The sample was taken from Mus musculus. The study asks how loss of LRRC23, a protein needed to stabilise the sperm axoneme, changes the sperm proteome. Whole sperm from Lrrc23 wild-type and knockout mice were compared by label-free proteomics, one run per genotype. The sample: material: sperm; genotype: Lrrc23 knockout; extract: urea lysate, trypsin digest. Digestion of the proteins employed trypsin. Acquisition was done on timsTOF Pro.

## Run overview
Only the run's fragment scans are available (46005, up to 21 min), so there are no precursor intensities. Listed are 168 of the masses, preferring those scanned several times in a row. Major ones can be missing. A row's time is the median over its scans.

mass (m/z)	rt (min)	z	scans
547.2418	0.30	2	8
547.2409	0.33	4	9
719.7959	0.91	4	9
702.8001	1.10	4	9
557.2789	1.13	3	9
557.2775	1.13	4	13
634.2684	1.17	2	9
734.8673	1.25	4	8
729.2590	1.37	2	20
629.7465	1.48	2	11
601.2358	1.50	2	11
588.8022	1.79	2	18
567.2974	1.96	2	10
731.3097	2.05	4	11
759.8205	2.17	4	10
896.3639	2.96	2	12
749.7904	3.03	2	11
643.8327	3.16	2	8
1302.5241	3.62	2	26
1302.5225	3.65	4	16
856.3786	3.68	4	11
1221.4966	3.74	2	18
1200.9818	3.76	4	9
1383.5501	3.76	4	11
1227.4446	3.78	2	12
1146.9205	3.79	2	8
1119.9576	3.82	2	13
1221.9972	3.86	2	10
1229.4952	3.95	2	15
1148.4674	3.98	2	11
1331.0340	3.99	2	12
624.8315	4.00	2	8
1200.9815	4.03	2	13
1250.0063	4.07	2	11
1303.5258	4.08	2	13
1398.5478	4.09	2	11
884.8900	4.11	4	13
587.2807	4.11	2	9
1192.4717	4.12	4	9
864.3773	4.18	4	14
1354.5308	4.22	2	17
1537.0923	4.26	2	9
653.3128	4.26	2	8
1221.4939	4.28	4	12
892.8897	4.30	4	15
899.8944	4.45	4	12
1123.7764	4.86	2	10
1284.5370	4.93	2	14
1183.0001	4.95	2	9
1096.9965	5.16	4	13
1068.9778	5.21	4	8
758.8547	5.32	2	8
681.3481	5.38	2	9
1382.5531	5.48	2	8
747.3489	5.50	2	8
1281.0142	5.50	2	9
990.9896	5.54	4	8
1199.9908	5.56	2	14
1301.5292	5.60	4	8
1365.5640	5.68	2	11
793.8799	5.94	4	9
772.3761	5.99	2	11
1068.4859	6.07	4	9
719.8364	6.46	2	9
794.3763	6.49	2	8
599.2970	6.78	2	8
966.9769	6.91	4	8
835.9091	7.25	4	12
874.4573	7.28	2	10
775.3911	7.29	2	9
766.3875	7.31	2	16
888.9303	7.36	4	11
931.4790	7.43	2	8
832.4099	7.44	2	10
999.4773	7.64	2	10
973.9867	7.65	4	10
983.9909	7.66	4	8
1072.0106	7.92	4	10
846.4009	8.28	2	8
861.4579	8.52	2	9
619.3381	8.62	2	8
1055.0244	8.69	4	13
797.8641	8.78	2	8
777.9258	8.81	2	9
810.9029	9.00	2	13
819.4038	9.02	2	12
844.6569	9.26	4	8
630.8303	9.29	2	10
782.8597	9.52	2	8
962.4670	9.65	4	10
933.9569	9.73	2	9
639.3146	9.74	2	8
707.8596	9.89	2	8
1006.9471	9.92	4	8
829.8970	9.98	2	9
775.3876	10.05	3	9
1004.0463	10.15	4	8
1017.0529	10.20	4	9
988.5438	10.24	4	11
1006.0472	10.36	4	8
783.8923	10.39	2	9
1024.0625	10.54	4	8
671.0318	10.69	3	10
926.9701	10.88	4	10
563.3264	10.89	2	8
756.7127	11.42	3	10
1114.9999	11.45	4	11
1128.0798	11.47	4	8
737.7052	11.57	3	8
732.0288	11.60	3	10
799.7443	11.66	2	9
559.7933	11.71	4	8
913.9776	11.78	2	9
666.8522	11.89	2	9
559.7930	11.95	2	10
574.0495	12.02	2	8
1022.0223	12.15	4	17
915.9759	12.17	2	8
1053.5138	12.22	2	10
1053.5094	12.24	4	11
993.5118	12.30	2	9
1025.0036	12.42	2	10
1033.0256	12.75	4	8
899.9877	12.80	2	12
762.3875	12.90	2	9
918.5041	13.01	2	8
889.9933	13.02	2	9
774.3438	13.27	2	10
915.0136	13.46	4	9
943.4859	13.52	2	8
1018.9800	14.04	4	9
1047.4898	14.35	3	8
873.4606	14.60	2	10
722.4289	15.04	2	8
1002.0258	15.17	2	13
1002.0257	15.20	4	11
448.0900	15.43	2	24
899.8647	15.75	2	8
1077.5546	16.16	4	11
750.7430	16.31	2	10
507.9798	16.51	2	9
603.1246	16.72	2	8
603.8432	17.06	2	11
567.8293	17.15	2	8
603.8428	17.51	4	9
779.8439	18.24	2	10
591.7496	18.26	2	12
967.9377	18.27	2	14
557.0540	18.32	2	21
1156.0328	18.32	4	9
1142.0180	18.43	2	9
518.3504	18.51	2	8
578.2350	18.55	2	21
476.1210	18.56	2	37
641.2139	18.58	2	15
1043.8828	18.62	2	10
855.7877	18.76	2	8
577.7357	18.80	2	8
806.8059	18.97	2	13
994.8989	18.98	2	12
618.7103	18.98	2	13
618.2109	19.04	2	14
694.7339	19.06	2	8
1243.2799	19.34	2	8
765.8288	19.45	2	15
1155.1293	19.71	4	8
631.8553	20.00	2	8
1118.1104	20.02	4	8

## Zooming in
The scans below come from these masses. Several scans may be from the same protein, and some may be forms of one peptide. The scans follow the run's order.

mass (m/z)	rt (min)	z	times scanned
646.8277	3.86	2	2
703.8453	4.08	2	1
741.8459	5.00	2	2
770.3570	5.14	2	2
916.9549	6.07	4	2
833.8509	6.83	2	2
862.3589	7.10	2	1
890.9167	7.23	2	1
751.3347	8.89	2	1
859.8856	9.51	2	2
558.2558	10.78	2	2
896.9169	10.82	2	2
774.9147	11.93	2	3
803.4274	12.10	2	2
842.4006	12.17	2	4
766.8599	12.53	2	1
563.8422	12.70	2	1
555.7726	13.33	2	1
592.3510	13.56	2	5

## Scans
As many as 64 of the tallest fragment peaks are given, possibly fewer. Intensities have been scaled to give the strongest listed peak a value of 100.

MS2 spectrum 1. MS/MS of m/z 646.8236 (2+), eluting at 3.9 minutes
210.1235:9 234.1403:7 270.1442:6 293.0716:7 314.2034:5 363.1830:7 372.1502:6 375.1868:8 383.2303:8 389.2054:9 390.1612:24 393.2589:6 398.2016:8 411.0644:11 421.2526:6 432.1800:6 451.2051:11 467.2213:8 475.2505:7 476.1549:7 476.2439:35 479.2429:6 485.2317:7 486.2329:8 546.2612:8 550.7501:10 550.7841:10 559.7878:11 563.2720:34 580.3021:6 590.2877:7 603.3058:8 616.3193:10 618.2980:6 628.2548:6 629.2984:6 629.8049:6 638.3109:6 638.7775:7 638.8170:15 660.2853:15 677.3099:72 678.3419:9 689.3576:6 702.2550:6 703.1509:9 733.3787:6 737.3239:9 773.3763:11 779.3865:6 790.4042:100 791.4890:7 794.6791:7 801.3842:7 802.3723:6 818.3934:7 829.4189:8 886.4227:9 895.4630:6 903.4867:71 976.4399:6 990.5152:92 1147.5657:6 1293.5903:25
Peaks accounted for: 389.21 -> y3 | 476.24 -> y4 | 563.27 -> y5 | 677.31 -> y6 | 790.40 -> y7 | 903.49 -> y8 | 990.52 -> y9 | 559.79 -> y10++ | 603.31 -> y11++ | 390.16 -> b4 | 616.32 -> b6 | 546.26 -> y5-NH3 | 660.29 -> y6-NH3 | 773.38 -> y7-NH3 | 550.78 -> y10-H2O++ | 372.15 -> b4-H2O | 485.23 -> b5-H2O | 886.42 -> b9-H2O | 638.31 -> p-NH3++ | 314.20 -> internal SLL
Ranking:
1. SSQSLLNSSNQK (99%)
From: B cell antigen receptor (A2N1N1)

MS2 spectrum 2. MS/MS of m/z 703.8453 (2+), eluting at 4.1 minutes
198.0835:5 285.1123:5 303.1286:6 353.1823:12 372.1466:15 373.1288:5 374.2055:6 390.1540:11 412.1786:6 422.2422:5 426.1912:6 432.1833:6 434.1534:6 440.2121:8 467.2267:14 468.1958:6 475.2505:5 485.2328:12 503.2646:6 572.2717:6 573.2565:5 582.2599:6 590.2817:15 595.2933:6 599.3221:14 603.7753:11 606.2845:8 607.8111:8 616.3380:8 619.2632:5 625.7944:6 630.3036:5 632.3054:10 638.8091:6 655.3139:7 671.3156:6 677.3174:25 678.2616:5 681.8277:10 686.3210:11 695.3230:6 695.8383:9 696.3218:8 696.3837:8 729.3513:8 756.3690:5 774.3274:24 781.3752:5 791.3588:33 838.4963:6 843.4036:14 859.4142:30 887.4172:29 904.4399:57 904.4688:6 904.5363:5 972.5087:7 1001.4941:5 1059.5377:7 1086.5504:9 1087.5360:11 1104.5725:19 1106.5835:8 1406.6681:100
Against scan 1, this peptide measures about 114.04 Da heavier. Moved by the same mass: scan 1's y4 to 590.28 (y5 here), y5 to 677.32 (y6 here), y6 to 791.36 (y7 here), y9 to 1104.57 (y10 here).
Peaks accounted for: 503.26 -> y4 | 590.28 -> y5 | 677.32 -> y6 | 791.36 -> y7 | 1104.57 -> y10 | 303.13 -> b3 | 616.34 -> b6 | 904.44 -> b9 | 572.27 -> y5-H2O | 573.26 -> y5-NH3 | 774.33 -> y7-NH3 | 1086.55 -> y10-H2O | 1087.54 -> y10-NH3 | 607.81 -> y11-H2O++ | 372.15 -> b4-H2O | 373.13 -> b4-NH3 | 485.23 -> b5-H2O | 887.42 -> b9-NH3 | 695.32 -> p-NH3++
Ranking:
1. SSQSLLNSSNQKN (90%)
From: B cell antigen receptor (A2N1N1)

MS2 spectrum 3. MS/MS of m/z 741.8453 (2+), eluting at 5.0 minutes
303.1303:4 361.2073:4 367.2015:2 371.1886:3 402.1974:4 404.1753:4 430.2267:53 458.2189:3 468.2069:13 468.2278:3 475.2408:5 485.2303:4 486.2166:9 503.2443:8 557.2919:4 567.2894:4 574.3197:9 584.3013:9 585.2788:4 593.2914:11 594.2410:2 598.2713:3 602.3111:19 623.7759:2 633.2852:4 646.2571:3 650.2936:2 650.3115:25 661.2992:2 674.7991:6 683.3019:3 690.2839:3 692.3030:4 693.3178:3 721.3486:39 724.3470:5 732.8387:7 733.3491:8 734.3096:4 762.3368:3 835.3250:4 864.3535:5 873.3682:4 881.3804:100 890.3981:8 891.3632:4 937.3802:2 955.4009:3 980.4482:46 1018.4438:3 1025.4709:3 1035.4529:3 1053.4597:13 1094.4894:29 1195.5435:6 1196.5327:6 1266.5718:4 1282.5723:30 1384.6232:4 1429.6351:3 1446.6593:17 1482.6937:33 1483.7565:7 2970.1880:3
Peaks accounted for: 430.23 -> y4 | 593.29 -> y5 | 650.31 -> y6 | 721.35 -> y7 | 881.38 -> y8 | 980.45 -> y9 | 1094.49 -> y10 | 1195.54 -> y11 | 598.27 -> y11++ | 1282.57 -> y12 | 692.30 -> y13++ | 503.24 -> b5 | 602.31 -> b6 | 762.34 -> b7 | 890.40 -> b9 | 1053.46 -> b10 | 633.29 -> y6-NH3 | 864.35 -> y8-NH3 | 683.30 -> y13-H2O++ | 371.19 -> b4-H2O | 485.23 -> b5-H2O | 486.22 -> b5-NH3 | 584.30 -> b6-H2O | 585.28 -> b6-NH3 | 873.37 -> b9-NH3 | 1035.45 -> b10-H2O | 574.32 -> a6 | 1025.47 -> a10 | 732.84 -> p-H2O++ | 303.13 -> internal STN | 402.20 -> internal STNV | 404.18 -> internal TSTN
Ranking:
1. VTSTNVC[+57.0215]AGYPEGK (99%)
From: Acrosin (Acr, P23578)

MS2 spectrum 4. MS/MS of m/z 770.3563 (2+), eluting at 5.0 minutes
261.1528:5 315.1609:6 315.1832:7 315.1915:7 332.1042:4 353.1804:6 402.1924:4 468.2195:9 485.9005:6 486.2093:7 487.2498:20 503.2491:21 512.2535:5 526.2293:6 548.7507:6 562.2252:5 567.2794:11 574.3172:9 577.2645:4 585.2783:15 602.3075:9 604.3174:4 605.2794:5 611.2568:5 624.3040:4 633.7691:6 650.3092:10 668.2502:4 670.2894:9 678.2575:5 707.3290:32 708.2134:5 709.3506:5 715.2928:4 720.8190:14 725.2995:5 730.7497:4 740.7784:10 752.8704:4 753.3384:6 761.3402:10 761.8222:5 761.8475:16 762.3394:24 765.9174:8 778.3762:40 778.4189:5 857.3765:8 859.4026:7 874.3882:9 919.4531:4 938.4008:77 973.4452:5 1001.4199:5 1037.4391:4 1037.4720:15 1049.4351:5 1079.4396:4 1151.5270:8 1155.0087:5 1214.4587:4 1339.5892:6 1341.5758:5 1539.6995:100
Compared with scan 3, the neutral mass is about 57.02 Da heavier. Recurring here: scan 3's b5, b6 and b7. Moved by the same mass: scan 3's y4 to 487.25, y5 to 650.31, y6 to 707.33, y7 to 778.38, y8 to 938.40.
Peaks accounted for: 487.25 -> y4 | 650.31 -> y5 | 707.33 -> y6 | 778.38 -> y7 | 938.40 -> y8 | 1037.47 -> y9 | 1151.53 -> y10 | 1339.59 -> y12 | 670.29 -> y12++ | 720.82 -> y13++ | 503.25 -> b5 | 602.31 -> b6 | 762.34 -> b7 | 585.28 -> b6-NH3 | 574.32 -> a6 | 761.34 -> p-H2O++ | 761.85 -> p-NH3++ | 1539.70 -> p
Ranking:
1. VTSTNVC[+57.0215]AGYPE[+57.0215]GK (50%)
2. VTSTNVC[+57.0215]AGYPEGK[+57.0215] (15%)
The doubt is over which residue is modified.
From: Acrosin (Acr, P23578), if the peptide is right

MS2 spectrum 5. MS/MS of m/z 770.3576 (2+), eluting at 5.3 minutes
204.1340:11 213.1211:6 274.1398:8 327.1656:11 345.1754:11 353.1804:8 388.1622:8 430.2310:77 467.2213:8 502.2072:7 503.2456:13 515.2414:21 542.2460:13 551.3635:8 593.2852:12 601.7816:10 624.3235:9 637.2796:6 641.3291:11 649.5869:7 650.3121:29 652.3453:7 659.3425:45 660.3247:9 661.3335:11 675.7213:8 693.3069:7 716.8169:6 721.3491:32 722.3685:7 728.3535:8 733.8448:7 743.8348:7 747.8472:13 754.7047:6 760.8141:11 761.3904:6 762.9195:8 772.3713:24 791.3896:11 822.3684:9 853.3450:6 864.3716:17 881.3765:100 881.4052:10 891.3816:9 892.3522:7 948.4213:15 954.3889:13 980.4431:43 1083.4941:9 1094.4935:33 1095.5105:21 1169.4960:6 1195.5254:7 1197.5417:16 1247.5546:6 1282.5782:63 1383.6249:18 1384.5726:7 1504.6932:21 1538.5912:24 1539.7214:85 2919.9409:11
Compared with scan 3, the neutral mass is about 57.02 Da heavier. Recurring here: that scan's y5, y6, y7, y8, y9, y10, y11 and y12. Shifted by that mass: that scan's b6 to 659.34.
Peaks accounted for: 204.13 -> y2 | 430.23 -> y4 | 593.29 -> y5 | 650.31 -> y6 | 721.35 -> y7 | 881.38 -> y8 | 980.44 -> y9 | 1094.49 -> y10 | 1195.53 -> y11 | 1282.58 -> y12 | 1383.62 -> y13 | 345.18 -> b3 | 659.34 -> b6 | 864.37 -> y8-NH3 | 327.17 -> b3-H2O | 641.33 -> b6-H2O | 388.16 -> internal VC[+57.0215]AG
Ranking:
1. [+57.0215]-VTSTNVC[+57.0215]AGYPEGK (85%)
From: Acrosin (Acr, P23578)

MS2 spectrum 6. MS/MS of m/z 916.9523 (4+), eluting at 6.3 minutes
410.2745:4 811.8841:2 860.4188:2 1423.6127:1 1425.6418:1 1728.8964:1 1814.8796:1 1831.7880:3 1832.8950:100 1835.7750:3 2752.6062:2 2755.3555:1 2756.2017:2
Peaks accounted for: 1423.61 -> y12 | 811.88 -> y14++ | 860.42 -> y15++ | 1832.90 -> y16 | 1814.88 -> y16-H2O | 410.27 -> internal LPAK
Ranking:
1. NKSLN[+0.9840]SEM[+15.9949]DNILANLRLPAKPEVSSDEDVQYR with an M+2 precursor (15%)
2. NKSLNSEM[+15.9949]DNILAN[+0.9840]LRLPAKPEVSSDEDVQYR with an M+2 precursor (15%)
3. NKSLNSEM[+15.9949]DN[+0.9840]ILANLRLPAKPEVSSDEDVQYR with an M+2 precursor (15%)
4. N[+0.9840]KSLNSEM[+15.9949]DNILANLRLPAKPEVSSDEDVQYR with an M+2 precursor (10%)
From: Trifunctional enzyme subunit alpha, mitochondrial (Hadha, Q8BMS1), if the peptide is right

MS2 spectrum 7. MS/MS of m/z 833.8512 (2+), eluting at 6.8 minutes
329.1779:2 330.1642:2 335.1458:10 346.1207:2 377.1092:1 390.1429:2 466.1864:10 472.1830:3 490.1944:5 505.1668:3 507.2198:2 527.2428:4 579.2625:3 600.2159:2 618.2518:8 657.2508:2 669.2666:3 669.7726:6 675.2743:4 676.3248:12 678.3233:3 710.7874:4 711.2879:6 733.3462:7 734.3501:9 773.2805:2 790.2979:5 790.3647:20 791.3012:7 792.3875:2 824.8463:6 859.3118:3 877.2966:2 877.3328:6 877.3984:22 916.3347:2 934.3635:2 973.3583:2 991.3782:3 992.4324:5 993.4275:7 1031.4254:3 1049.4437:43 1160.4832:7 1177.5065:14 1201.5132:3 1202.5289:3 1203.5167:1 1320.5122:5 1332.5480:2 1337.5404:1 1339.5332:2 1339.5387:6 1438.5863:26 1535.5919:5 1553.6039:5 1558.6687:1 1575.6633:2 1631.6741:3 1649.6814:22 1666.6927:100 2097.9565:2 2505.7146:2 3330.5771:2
Peaks accounted for: 335.15 -> y2 | 466.19 -> y3 | 676.32 -> y5 | 733.35 -> y6 | 790.36 -> y7 | 877.40 -> y8 | 992.43 -> y9 | 1049.44 -> y10 | 1177.51 -> y11 | 1337.54 -> y12 | 669.27 -> y12++ | 1438.59 -> y13 | 1553.60 -> y14 | 330.16 -> b3 | 490.19 -> b4 | 618.25 -> b5 | 675.27 -> b6 | 790.30 -> b7 | 877.33 -> b8 | 934.36 -> b9 | 991.38 -> b10 | 1201.51 -> b12 | 1332.55 -> b13 | 1031.43 -> y10-H2O | 1160.48 -> y11-NH3 | 1320.51 -> y12-NH3 | 710.79 -> y13-H2O++ | 711.29 -> y13-NH3++ | 1535.59 -> y14-H2O | 472.18 -> b4-H2O | 773.28 -> b7-NH3 | 859.31 -> b8-H2O | 916.33 -> b9-H2O | 973.36 -> b10-H2O | 824.85 -> p-H2O++ | 1666.69 -> p | 377.11 -> internal DTC[+57.0215] | 390.14 -> internal TC[+57.0215]Q | 505.17 -> internal DTC[+57.0215]Q | 993.43 -> y9 M+1
Ranking:
1. IDTC[+57.0215]QGDSGGPLMC[+57.0215]R (99%)
From: Acrosin (Acr, P23578)

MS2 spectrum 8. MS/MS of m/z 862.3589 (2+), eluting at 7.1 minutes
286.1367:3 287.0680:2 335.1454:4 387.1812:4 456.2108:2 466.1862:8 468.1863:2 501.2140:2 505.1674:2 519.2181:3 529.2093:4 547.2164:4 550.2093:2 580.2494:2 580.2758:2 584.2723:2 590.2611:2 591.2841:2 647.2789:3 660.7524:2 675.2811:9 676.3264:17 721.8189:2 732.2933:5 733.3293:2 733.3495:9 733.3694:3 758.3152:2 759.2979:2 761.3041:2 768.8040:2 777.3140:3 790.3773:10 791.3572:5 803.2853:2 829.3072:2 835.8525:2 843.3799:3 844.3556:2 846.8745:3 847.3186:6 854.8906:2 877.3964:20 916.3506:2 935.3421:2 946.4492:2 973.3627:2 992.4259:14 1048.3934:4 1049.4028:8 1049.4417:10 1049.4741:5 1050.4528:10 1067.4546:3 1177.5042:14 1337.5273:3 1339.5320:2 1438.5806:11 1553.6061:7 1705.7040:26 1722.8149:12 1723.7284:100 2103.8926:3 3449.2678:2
Relative to scan 7, this peptide measures about 57.02 Da heavier. Shared peaks include scan 7's y7, y8, y9, y10, y11, y12, y13 and y14. Moved by the same mass: scan 7's b3 to 387.18, b4 to 547.22, b5 to 675.28, b6 to 732.29, b7 to 847.32.
Peaks accounted for: 335.15 -> y2 | 466.19 -> y3 | 676.33 -> y5 | 733.35 -> y6 | 790.38 -> y7 | 877.40 -> y8 | 992.43 -> y9 | 1049.44 -> y10 | 1177.50 -> y11 | 1337.53 -> y12 | 1438.58 -> y13 | 1553.61 -> y14 | 777.31 -> y14++ | 286.14 -> b2 | 387.18 -> b3 | 547.22 -> b4 | 675.28 -> b5 | 732.29 -> b6 | 847.32 -> b7 | 1048.39 -> b10 | 580.25 -> y11-H2O++ | 660.75 -> y12-NH3++ | 768.80 -> y14-NH3++ | 529.21 -> b4-H2O | 829.31 -> b7-H2O | 916.35 -> b8-H2O | 973.36 -> b9-H2O | 519.22 -> a4 | 647.28 -> a5 | 505.17 -> internal DTC[+57.0215]Q | 1050.45 -> y10 M+1
Ranking:
1. [+57.0215]-IDTC[+57.0215]QGDSGGPLMC[+57.0215]R (85%)
From: Acrosin (Acr, P23578)

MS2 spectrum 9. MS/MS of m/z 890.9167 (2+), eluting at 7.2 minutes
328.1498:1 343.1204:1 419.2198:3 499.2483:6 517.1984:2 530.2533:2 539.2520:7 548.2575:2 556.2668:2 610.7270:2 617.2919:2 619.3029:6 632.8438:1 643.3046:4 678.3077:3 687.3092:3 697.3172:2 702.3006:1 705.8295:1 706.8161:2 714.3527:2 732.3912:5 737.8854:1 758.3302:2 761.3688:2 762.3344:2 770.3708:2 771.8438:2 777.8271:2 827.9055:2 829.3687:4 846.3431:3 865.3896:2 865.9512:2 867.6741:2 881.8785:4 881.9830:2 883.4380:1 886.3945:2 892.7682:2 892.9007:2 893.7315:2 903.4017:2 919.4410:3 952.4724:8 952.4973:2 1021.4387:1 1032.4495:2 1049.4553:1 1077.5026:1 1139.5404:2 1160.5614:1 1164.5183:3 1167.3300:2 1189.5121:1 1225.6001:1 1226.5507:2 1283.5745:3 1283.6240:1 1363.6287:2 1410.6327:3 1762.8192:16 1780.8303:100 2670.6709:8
Peaks accounted for: 548.26 -> y4 | 619.30 -> y5 | 732.39 -> y6 | 952.47 -> y8 | 1410.63 -> y13 | 705.83 -> y13++ | 499.25 -> b5 | 556.27 -> b6 | 643.30 -> b7 | 758.33 -> b8 | 829.37 -> b9 | 886.39 -> b10 | 1049.46 -> b11 | 530.25 -> y4-H2O | 697.32 -> y13-NH3++ | 539.25 -> b6-NH3 | 1780.83 -> p
Ranking:
1. AGLEQGSDAGYLAE[+57.0215]SQK (35%)
2. AGLEQGSDAGYLAESQK[+57.0215] (25%)
The doubt is over which residue is modified.
From: Trifunctional enzyme subunit alpha, mitochondrial (Hadha, Q8BMS1), if the peptide is right

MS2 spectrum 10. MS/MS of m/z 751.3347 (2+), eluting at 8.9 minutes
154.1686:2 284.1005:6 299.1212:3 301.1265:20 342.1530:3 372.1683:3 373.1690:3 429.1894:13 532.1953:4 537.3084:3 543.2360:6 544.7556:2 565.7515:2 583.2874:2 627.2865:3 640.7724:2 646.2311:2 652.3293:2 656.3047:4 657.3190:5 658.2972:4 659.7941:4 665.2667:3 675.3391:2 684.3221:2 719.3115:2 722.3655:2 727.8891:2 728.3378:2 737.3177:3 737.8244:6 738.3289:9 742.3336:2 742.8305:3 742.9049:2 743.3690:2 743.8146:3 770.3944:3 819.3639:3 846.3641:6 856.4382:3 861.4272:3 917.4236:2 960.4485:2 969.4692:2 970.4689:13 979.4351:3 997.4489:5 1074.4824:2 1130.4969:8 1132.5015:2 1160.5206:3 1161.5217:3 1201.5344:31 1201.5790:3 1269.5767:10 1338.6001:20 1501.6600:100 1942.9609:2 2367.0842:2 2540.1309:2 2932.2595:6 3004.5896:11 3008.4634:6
Peaks accounted for: 342.15 -> y2 | 429.19 -> y3 | 543.24 -> y4 | 656.30 -> y5 | 856.44 -> y7 | 970.47 -> y9 | 1130.50 -> y10 | 565.75 -> y10++ | 1201.53 -> y11 | 1338.60 -> y12 | 301.13 -> b2 | 372.17 -> b3 | 532.20 -> b4 | 646.23 -> b6 | 846.36 -> b8 | 1160.52 -> b11 | 640.77 -> b12-NH3++ | 742.33 -> p-H2O++ | 742.83 -> p-NH3++ | 1501.66 -> p | 1161.52 -> b11 M+1
Ranking:
1. YHAC[+57.0215]GGSLLNSHW (99%)
From: Acrosin (Acr, P23578)

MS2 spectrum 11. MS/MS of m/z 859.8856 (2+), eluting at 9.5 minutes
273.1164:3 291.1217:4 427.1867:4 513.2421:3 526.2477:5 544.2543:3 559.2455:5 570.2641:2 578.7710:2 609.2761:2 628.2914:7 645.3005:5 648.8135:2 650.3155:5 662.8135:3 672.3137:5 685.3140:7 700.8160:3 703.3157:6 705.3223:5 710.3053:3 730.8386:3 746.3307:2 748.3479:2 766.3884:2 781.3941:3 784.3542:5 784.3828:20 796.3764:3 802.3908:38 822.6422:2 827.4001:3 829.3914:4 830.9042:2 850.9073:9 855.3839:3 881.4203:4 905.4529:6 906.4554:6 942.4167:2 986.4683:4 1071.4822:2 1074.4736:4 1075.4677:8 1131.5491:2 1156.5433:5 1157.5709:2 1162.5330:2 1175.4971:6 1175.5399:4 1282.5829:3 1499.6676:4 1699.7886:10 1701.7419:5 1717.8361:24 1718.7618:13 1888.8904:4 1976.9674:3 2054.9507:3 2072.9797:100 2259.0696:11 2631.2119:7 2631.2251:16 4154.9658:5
Peaks accounted for: 291.12 -> y3 | 1175.50 -> y10 | 544.25 -> b5 | 645.30 -> b6 | 1499.67 -> b13 | 273.12 -> y3-H2O | 526.25 -> b5-H2O
Ranking:
1. EVESVTPEHC[+57.0215]IFASN (60%)
From: Trifunctional enzyme subunit alpha, mitochondrial (Hadha, Q8BMS1), if the peptide is right

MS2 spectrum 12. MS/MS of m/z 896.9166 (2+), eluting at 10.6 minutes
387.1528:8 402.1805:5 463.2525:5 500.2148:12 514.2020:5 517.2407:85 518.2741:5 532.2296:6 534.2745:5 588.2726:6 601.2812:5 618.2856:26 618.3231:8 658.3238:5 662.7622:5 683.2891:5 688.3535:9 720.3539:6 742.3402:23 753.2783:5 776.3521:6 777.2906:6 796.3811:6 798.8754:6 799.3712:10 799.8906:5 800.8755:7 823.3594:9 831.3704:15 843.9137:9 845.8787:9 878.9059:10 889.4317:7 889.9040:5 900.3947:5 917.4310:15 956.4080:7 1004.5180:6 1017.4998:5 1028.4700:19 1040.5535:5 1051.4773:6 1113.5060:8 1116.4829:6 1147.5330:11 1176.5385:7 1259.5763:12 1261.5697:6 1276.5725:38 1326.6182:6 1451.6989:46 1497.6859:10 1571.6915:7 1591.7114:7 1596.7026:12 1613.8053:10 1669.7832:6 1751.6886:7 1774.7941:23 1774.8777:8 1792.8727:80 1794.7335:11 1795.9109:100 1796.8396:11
Peaks accounted for: 517.24 -> y4 | 618.29 -> y5 | 1051.48 -> y9 | 742.34 -> b6 | 799.37 -> b7 | 900.39 -> b8 | 1028.47 -> b9 | 588.27 -> b10++ | 1276.57 -> b11 | 831.37 -> b14++ | 402.18 -> y3-H2O | 500.21 -> y4-NH3 | 1259.58 -> b11-NH3
Ranking:
1. KYESAYGTQFTPC[+57.0215]QL (99%)
From: Trifunctional enzyme subunit alpha, mitochondrial (Hadha, Q8BMS1)

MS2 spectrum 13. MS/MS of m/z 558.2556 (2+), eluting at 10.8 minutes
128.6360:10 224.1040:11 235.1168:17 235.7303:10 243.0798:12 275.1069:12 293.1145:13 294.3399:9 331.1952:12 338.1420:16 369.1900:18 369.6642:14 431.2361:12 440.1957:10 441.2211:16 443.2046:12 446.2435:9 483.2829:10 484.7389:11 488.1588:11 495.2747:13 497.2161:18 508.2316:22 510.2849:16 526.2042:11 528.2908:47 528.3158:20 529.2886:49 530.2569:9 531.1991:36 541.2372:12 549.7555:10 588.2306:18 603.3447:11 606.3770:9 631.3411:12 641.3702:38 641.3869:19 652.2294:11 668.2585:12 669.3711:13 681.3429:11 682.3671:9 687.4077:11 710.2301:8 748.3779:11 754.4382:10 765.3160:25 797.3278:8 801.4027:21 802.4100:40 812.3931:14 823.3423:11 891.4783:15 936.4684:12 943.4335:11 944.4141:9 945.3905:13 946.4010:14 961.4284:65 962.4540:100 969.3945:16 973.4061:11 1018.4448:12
Peaks accounted for: 431.24 -> y3 | 528.29 -> y4 | 641.37 -> y5 | 801.40 -> y6 | 961.43 -> y7 | 588.23 -> b5 | 969.39 -> b8 | 944.41 -> y7-NH3 | 508.23 -> internal C[+57.0215]LPH | 531.20 -> internal PC[+57.0215]C[+57.0215]L
Ranking:
1. GPC[+57.0215]C[+57.0215]LPHFK (99%)
From: Acrosin (Acr, P23578)

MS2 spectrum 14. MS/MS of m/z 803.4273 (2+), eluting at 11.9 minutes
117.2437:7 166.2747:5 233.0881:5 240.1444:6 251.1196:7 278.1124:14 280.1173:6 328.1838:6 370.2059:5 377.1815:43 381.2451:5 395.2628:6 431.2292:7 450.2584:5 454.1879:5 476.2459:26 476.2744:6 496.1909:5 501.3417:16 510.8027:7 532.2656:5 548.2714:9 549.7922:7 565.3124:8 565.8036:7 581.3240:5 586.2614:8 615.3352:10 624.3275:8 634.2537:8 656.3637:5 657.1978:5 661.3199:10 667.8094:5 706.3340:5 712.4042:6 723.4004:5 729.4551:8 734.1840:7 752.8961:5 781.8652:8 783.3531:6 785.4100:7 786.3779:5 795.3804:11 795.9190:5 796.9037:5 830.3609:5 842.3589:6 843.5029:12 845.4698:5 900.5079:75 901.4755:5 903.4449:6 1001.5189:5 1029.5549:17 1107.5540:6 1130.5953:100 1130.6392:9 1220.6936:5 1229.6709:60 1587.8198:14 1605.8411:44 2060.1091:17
Peaks accounted for: 501.34 -> y4 | 729.46 -> y6 | 843.50 -> y7 | 900.51 -> y8 | 1029.55 -> y9 | 1130.60 -> y10 | 565.80 -> y10++ | 1229.67 -> y11 | 615.34 -> y11++ | 278.11 -> b2 | 377.18 -> b3 | 476.25 -> b4 | 706.33 -> b6 | 656.36 -> y12-NH3++ | 1605.84 -> p
Ranking:
1. YNVVTEGNDIALLK[+57.0215] (30%)
2. YNVVTEGND[+57.0215]IALLK (10%)
The doubt is over which residue is modified.
From: Acrosin (Acr, P23578), if the peptide is right

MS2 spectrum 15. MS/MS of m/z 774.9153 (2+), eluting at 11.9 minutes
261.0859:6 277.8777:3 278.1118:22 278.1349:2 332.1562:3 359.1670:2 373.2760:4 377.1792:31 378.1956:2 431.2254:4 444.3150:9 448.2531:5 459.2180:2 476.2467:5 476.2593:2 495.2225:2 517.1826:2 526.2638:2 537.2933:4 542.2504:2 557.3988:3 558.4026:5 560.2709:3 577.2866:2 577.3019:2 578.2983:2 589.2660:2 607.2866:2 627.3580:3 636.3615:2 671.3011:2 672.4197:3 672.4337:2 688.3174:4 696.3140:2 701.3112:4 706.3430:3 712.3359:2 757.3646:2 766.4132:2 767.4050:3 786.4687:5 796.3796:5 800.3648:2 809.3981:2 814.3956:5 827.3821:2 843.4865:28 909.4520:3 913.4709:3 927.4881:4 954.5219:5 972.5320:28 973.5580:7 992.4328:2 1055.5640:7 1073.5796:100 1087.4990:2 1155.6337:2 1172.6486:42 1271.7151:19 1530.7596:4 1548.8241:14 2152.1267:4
Peaks accounted for: 373.28 -> y3 | 444.32 -> y4 | 557.40 -> y5 | 672.43 -> y6 | 786.47 -> y7 | 843.49 -> y8 | 972.53 -> y9 | 1073.58 -> y10 | 537.29 -> y10++ | 1172.65 -> y11 | 1271.72 -> y12 | 636.36 -> y12++ | 278.11 -> b2 | 377.18 -> b3 | 476.25 -> b4 | 577.30 -> b5 | 706.34 -> b6 | 992.43 -> b9 | 954.52 -> y9-H2O | 1055.56 -> y10-H2O | 1155.63 -> y11-NH3 | 627.36 -> y12-H2O++ | 261.09 -> b2-NH3 | 359.17 -> b3-H2O | 459.22 -> b4-NH3 | 560.27 -> b5-NH3 | 688.32 -> b6-H2O | 1087.50 -> b10-H2O | 448.25 -> a4 | 1548.82 -> p
Ranking:
1. YNVVTEGNDIALLK (99%)
From: Acrosin (Acr, P23578)

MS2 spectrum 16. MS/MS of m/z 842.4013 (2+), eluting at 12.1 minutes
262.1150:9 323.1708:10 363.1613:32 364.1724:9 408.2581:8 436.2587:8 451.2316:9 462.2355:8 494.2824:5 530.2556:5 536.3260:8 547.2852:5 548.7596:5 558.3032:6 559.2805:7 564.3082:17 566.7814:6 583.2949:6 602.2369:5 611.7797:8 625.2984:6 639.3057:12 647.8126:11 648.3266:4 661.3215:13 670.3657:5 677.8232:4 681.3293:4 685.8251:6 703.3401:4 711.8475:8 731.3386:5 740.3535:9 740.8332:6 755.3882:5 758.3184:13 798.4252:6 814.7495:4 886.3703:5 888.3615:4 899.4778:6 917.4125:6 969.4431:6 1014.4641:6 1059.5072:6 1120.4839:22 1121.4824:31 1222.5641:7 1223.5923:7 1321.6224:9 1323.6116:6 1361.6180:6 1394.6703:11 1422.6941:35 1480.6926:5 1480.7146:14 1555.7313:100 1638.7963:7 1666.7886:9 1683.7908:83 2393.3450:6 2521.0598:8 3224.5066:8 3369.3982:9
Peaks accounted for: 262.12 -> y2 | 363.16 -> y3 | 462.24 -> y4 | 625.30 -> y5 | 886.37 -> y7 | 1120.48 -> y9 | 1361.62 -> y11 | 681.33 -> y11++ | 1555.73 -> y13 | 323.17 -> b4 | 451.23 -> b5 | 564.31 -> b6 | 798.43 -> b8 | 899.48 -> b9 | 1059.51 -> b10 | 530.26 -> b10++ | 1222.56 -> b11 | 611.78 -> b11++ | 1321.62 -> b12 | 661.32 -> b12++ | 1422.69 -> b13 | 711.85 -> b13++ | 740.35 -> b14++ | 547.29 -> b6-NH3 | 703.34 -> b13-NH3++ | 731.34 -> b14-H2O++ | 1683.79 -> p | 670.37 -> internal PPQIPH
Ranking:
1. AGPPQIPHTC[+57.0215]YVTGW (99%)
From: Acrosin (Acr, P23578)

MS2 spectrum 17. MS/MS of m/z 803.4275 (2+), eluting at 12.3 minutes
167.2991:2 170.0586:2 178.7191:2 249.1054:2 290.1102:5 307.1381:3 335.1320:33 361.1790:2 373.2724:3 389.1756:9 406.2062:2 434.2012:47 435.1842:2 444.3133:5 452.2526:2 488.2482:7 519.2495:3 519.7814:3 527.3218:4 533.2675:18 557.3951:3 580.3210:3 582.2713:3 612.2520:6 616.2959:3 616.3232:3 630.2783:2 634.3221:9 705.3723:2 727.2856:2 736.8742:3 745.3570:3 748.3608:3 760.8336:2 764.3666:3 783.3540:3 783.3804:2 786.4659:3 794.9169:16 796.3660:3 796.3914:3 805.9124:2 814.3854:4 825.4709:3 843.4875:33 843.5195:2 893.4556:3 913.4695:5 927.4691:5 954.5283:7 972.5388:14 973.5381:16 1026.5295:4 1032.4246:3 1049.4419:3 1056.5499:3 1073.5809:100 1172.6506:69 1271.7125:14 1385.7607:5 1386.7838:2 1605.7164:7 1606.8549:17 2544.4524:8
Relative to scan 15, this peptide measures about 57.02 Da heavier. Shared peaks include scan 15's y4, y5, y7, y8, y9, y10, y11 and y12. Moved by the same mass: that scan's b2 to 335.13, b3 to 434.20, b4 to 533.27, b5 to 634.32, b9 to 1049.44.
Peaks accounted for: 373.27 -> y3 | 444.31 -> y4 | 557.40 -> y5 | 786.47 -> y7 | 843.49 -> y8 | 972.54 -> y9 | 1073.58 -> y10 | 1172.65 -> y11 | 1271.71 -> y12 | 1385.76 -> y13 | 335.13 -> b2 | 434.20 -> b3 | 533.27 -> b4 | 634.32 -> b5 | 1049.44 -> b9 | 825.47 -> y8-H2O | 954.53 -> y9-H2O | 1056.55 -> y10-NH3 | 616.30 -> b5-H2O | 745.36 -> b6-H2O | 1032.42 -> b9-NH3 | 307.14 -> a2 | 406.21 -> a3 | 794.92 -> p-NH3++ | 973.54 -> y9 M+1
Ranking:
1. [+57.0215]-YNVVTEGNDIALLK (85%)
From: Acrosin (Acr, P23578)

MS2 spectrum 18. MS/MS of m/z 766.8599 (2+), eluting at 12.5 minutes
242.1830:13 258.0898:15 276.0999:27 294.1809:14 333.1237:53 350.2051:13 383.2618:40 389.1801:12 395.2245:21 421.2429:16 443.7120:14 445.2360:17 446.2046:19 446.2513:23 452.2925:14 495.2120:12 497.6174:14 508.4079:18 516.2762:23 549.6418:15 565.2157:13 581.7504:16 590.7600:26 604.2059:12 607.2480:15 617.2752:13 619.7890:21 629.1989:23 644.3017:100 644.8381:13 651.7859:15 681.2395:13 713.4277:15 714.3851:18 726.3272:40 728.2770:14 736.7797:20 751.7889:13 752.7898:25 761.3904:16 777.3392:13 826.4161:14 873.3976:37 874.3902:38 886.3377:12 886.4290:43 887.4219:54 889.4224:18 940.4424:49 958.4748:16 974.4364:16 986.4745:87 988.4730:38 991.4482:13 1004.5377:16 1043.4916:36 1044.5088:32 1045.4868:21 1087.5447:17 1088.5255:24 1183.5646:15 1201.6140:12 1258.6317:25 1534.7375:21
Peaks accounted for: 276.10 -> y2 | 333.12 -> y3 | 446.20 -> y4 | 826.42 -> b8 | 940.44 -> b9 | 1087.54 -> b10 | 258.09 -> y2-H2O | 294.18 -> b3-H2O | 1183.56 -> b11-NH3
Ranking:
1. ITPPVTC[+57.0215]GNFIGPC[+57.0215] (80%)
From: Acrosin (Acr, P23578), if the peptide is right

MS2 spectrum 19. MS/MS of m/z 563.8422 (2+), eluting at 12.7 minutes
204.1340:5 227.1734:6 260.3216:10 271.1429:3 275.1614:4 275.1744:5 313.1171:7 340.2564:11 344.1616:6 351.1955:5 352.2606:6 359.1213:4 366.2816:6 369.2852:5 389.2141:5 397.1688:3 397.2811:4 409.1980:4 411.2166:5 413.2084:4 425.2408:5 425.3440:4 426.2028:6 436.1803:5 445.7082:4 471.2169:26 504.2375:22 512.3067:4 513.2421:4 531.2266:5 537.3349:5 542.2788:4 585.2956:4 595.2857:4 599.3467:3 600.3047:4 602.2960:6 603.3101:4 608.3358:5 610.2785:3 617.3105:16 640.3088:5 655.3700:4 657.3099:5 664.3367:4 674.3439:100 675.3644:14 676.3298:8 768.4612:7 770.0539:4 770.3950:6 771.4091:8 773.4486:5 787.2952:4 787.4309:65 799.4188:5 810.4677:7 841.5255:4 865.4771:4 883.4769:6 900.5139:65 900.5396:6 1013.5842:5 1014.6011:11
Peaks accounted for: 204.13 -> y2 | 275.17 -> y3 | 389.21 -> y4 | 504.24 -> y5 | 674.34 -> y7 | 787.43 -> y8 | 900.51 -> y9 | 1013.58 -> y10 | 227.17 -> b2 | 340.26 -> b3 | 600.30 -> y6-NH3 | 657.31 -> y7-NH3 | 770.40 -> y8-NH3 | 883.48 -> y9-NH3 | 397.28 -> internal LLLG
Ranking:
1. ILLLGLDNAGK (95%)
From: ADP-ribosylation factor-like protein 3 (Arl3, Q9WUL7) (or a close relative)

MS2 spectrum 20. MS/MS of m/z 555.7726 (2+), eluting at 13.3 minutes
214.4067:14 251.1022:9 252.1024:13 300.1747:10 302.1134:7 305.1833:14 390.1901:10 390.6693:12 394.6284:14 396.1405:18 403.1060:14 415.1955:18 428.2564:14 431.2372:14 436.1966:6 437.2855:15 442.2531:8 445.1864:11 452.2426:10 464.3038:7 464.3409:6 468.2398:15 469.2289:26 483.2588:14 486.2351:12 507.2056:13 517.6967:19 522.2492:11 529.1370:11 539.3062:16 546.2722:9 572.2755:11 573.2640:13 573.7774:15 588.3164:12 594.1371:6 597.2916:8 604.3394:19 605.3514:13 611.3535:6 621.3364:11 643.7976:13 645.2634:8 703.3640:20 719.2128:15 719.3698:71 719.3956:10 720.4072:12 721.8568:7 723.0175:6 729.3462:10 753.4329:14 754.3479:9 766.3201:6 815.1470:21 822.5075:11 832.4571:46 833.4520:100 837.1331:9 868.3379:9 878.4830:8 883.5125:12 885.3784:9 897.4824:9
Peaks accounted for: 305.18 -> y3 | 604.34 -> y5 | 719.37 -> y6 | 832.46 -> y7 | 507.21 -> b4 | 251.10 -> a2
Ranking:
1. DYLDWIASK (98%)
From: Acrosin (Acr, P23578)

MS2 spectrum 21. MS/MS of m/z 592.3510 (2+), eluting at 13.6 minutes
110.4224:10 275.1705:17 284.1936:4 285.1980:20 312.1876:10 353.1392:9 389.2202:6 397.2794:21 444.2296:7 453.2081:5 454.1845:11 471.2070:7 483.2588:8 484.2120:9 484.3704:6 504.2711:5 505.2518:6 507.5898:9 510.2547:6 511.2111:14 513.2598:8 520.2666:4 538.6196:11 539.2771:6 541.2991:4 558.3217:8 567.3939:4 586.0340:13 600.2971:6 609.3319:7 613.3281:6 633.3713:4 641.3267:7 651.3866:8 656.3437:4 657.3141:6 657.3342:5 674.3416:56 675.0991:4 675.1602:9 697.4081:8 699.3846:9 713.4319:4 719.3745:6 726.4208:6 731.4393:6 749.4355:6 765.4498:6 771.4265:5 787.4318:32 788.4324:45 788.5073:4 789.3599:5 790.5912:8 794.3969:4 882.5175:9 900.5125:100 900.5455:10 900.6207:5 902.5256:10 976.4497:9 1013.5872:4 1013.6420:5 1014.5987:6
Relative to scan 19, this peptide measures about 57.02 Da heavier. Recurring here: scan 19's y3, y4, y7, y8, y9 and y10. Moved by the same mass: that scan's b2 to 284.19, b3 to 397.28.
Peaks accounted for: 275.17 -> y3 | 389.22 -> y4 | 674.34 -> y7 | 787.43 -> y8 | 900.51 -> y9 | 1013.59 -> y10 | 284.19 -> b2 | 397.28 -> b3 | 567.39 -> b5 | 600.30 -> y6-NH3 | 656.34 -> y7-H2O | 657.31 -> y7-NH3 | 882.52 -> y9-H2O
Ranking:
1. [+57.0215]-ILLLGLDNAGK (85%)
From: ADP-ribosylation factor-like protein 3 (Arl3, Q9WUL7) (or a close relative)

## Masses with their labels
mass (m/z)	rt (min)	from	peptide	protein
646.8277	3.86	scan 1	SSQSLLNSSNQK	B cell antigen receptor (A2N1N1)
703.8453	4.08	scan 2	SSQSLLNSSNQKN	B cell antigen receptor (A2N1N1)
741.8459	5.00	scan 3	VTSTNVC[+57.0215]AGYPEGK	Acr
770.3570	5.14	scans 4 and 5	[+57.0215]-VTSTNVC[+57.0215]AGYPEGK	Acr
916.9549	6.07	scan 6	NKSLN[+0.9840]SEM[+15.9949]DNILANLRLPAKPEVSSDEDVQYR with an M+2 precursor (only a guess)	Hadha, if the peptide is right
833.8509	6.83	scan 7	IDTC[+57.0215]QGDSGGPLMC[+57.0215]R	Acr
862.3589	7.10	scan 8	[+57.0215]-IDTC[+57.0215]QGDSGGPLMC[+57.0215]R	Acr
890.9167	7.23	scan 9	AGLEQGSDAGYLAE[+57.0215]SQK (only a guess)	Hadha, if the peptide is right
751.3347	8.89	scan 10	YHAC[+57.0215]GGSLLNSHW	Acr
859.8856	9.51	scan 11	EVESVTPEHC[+57.0215]IFASN (uncertain)	Hadha, if the peptide is right
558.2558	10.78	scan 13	GPC[+57.0215]C[+57.0215]LPHFK	Acr
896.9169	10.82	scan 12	KYESAYGTQFTPC[+57.0215]QL	Hadha
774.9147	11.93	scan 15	YNVVTEGNDIALLK	Acr
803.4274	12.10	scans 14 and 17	[+57.0215]-YNVVTEGNDIALLK	Acr
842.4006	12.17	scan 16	AGPPQIPHTC[+57.0215]YVTGW	Acr
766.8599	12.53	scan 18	ITPPVTC[+57.0215]GNFIGPC[+57.0215] (uncertain)	Acr, if the peptide is right
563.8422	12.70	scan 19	ILLLGLDNAGK	Arl3 (or a close relative)
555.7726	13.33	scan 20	DYLDWIASK	Acr
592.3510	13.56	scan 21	[+57.0215]-ILLLGLDNAGK	Arl3 (or a close relative)

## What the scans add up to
- Scans 1 and 2: 2 peptides of B cell antigen receptor (A2N1N1). These scans cover residues 44-56 of its 134 residues.
- Scans 3, 5, 7, 8, 10, 13, 15, 16, 17 and 20: 7 peptides of Acrosin (Acr, P23578). These scans cover residues 71-83, 135-148, 160-183, 220-248 and 281-289 of its 436 residues. Scans 4, 14 and 18 may belong here too.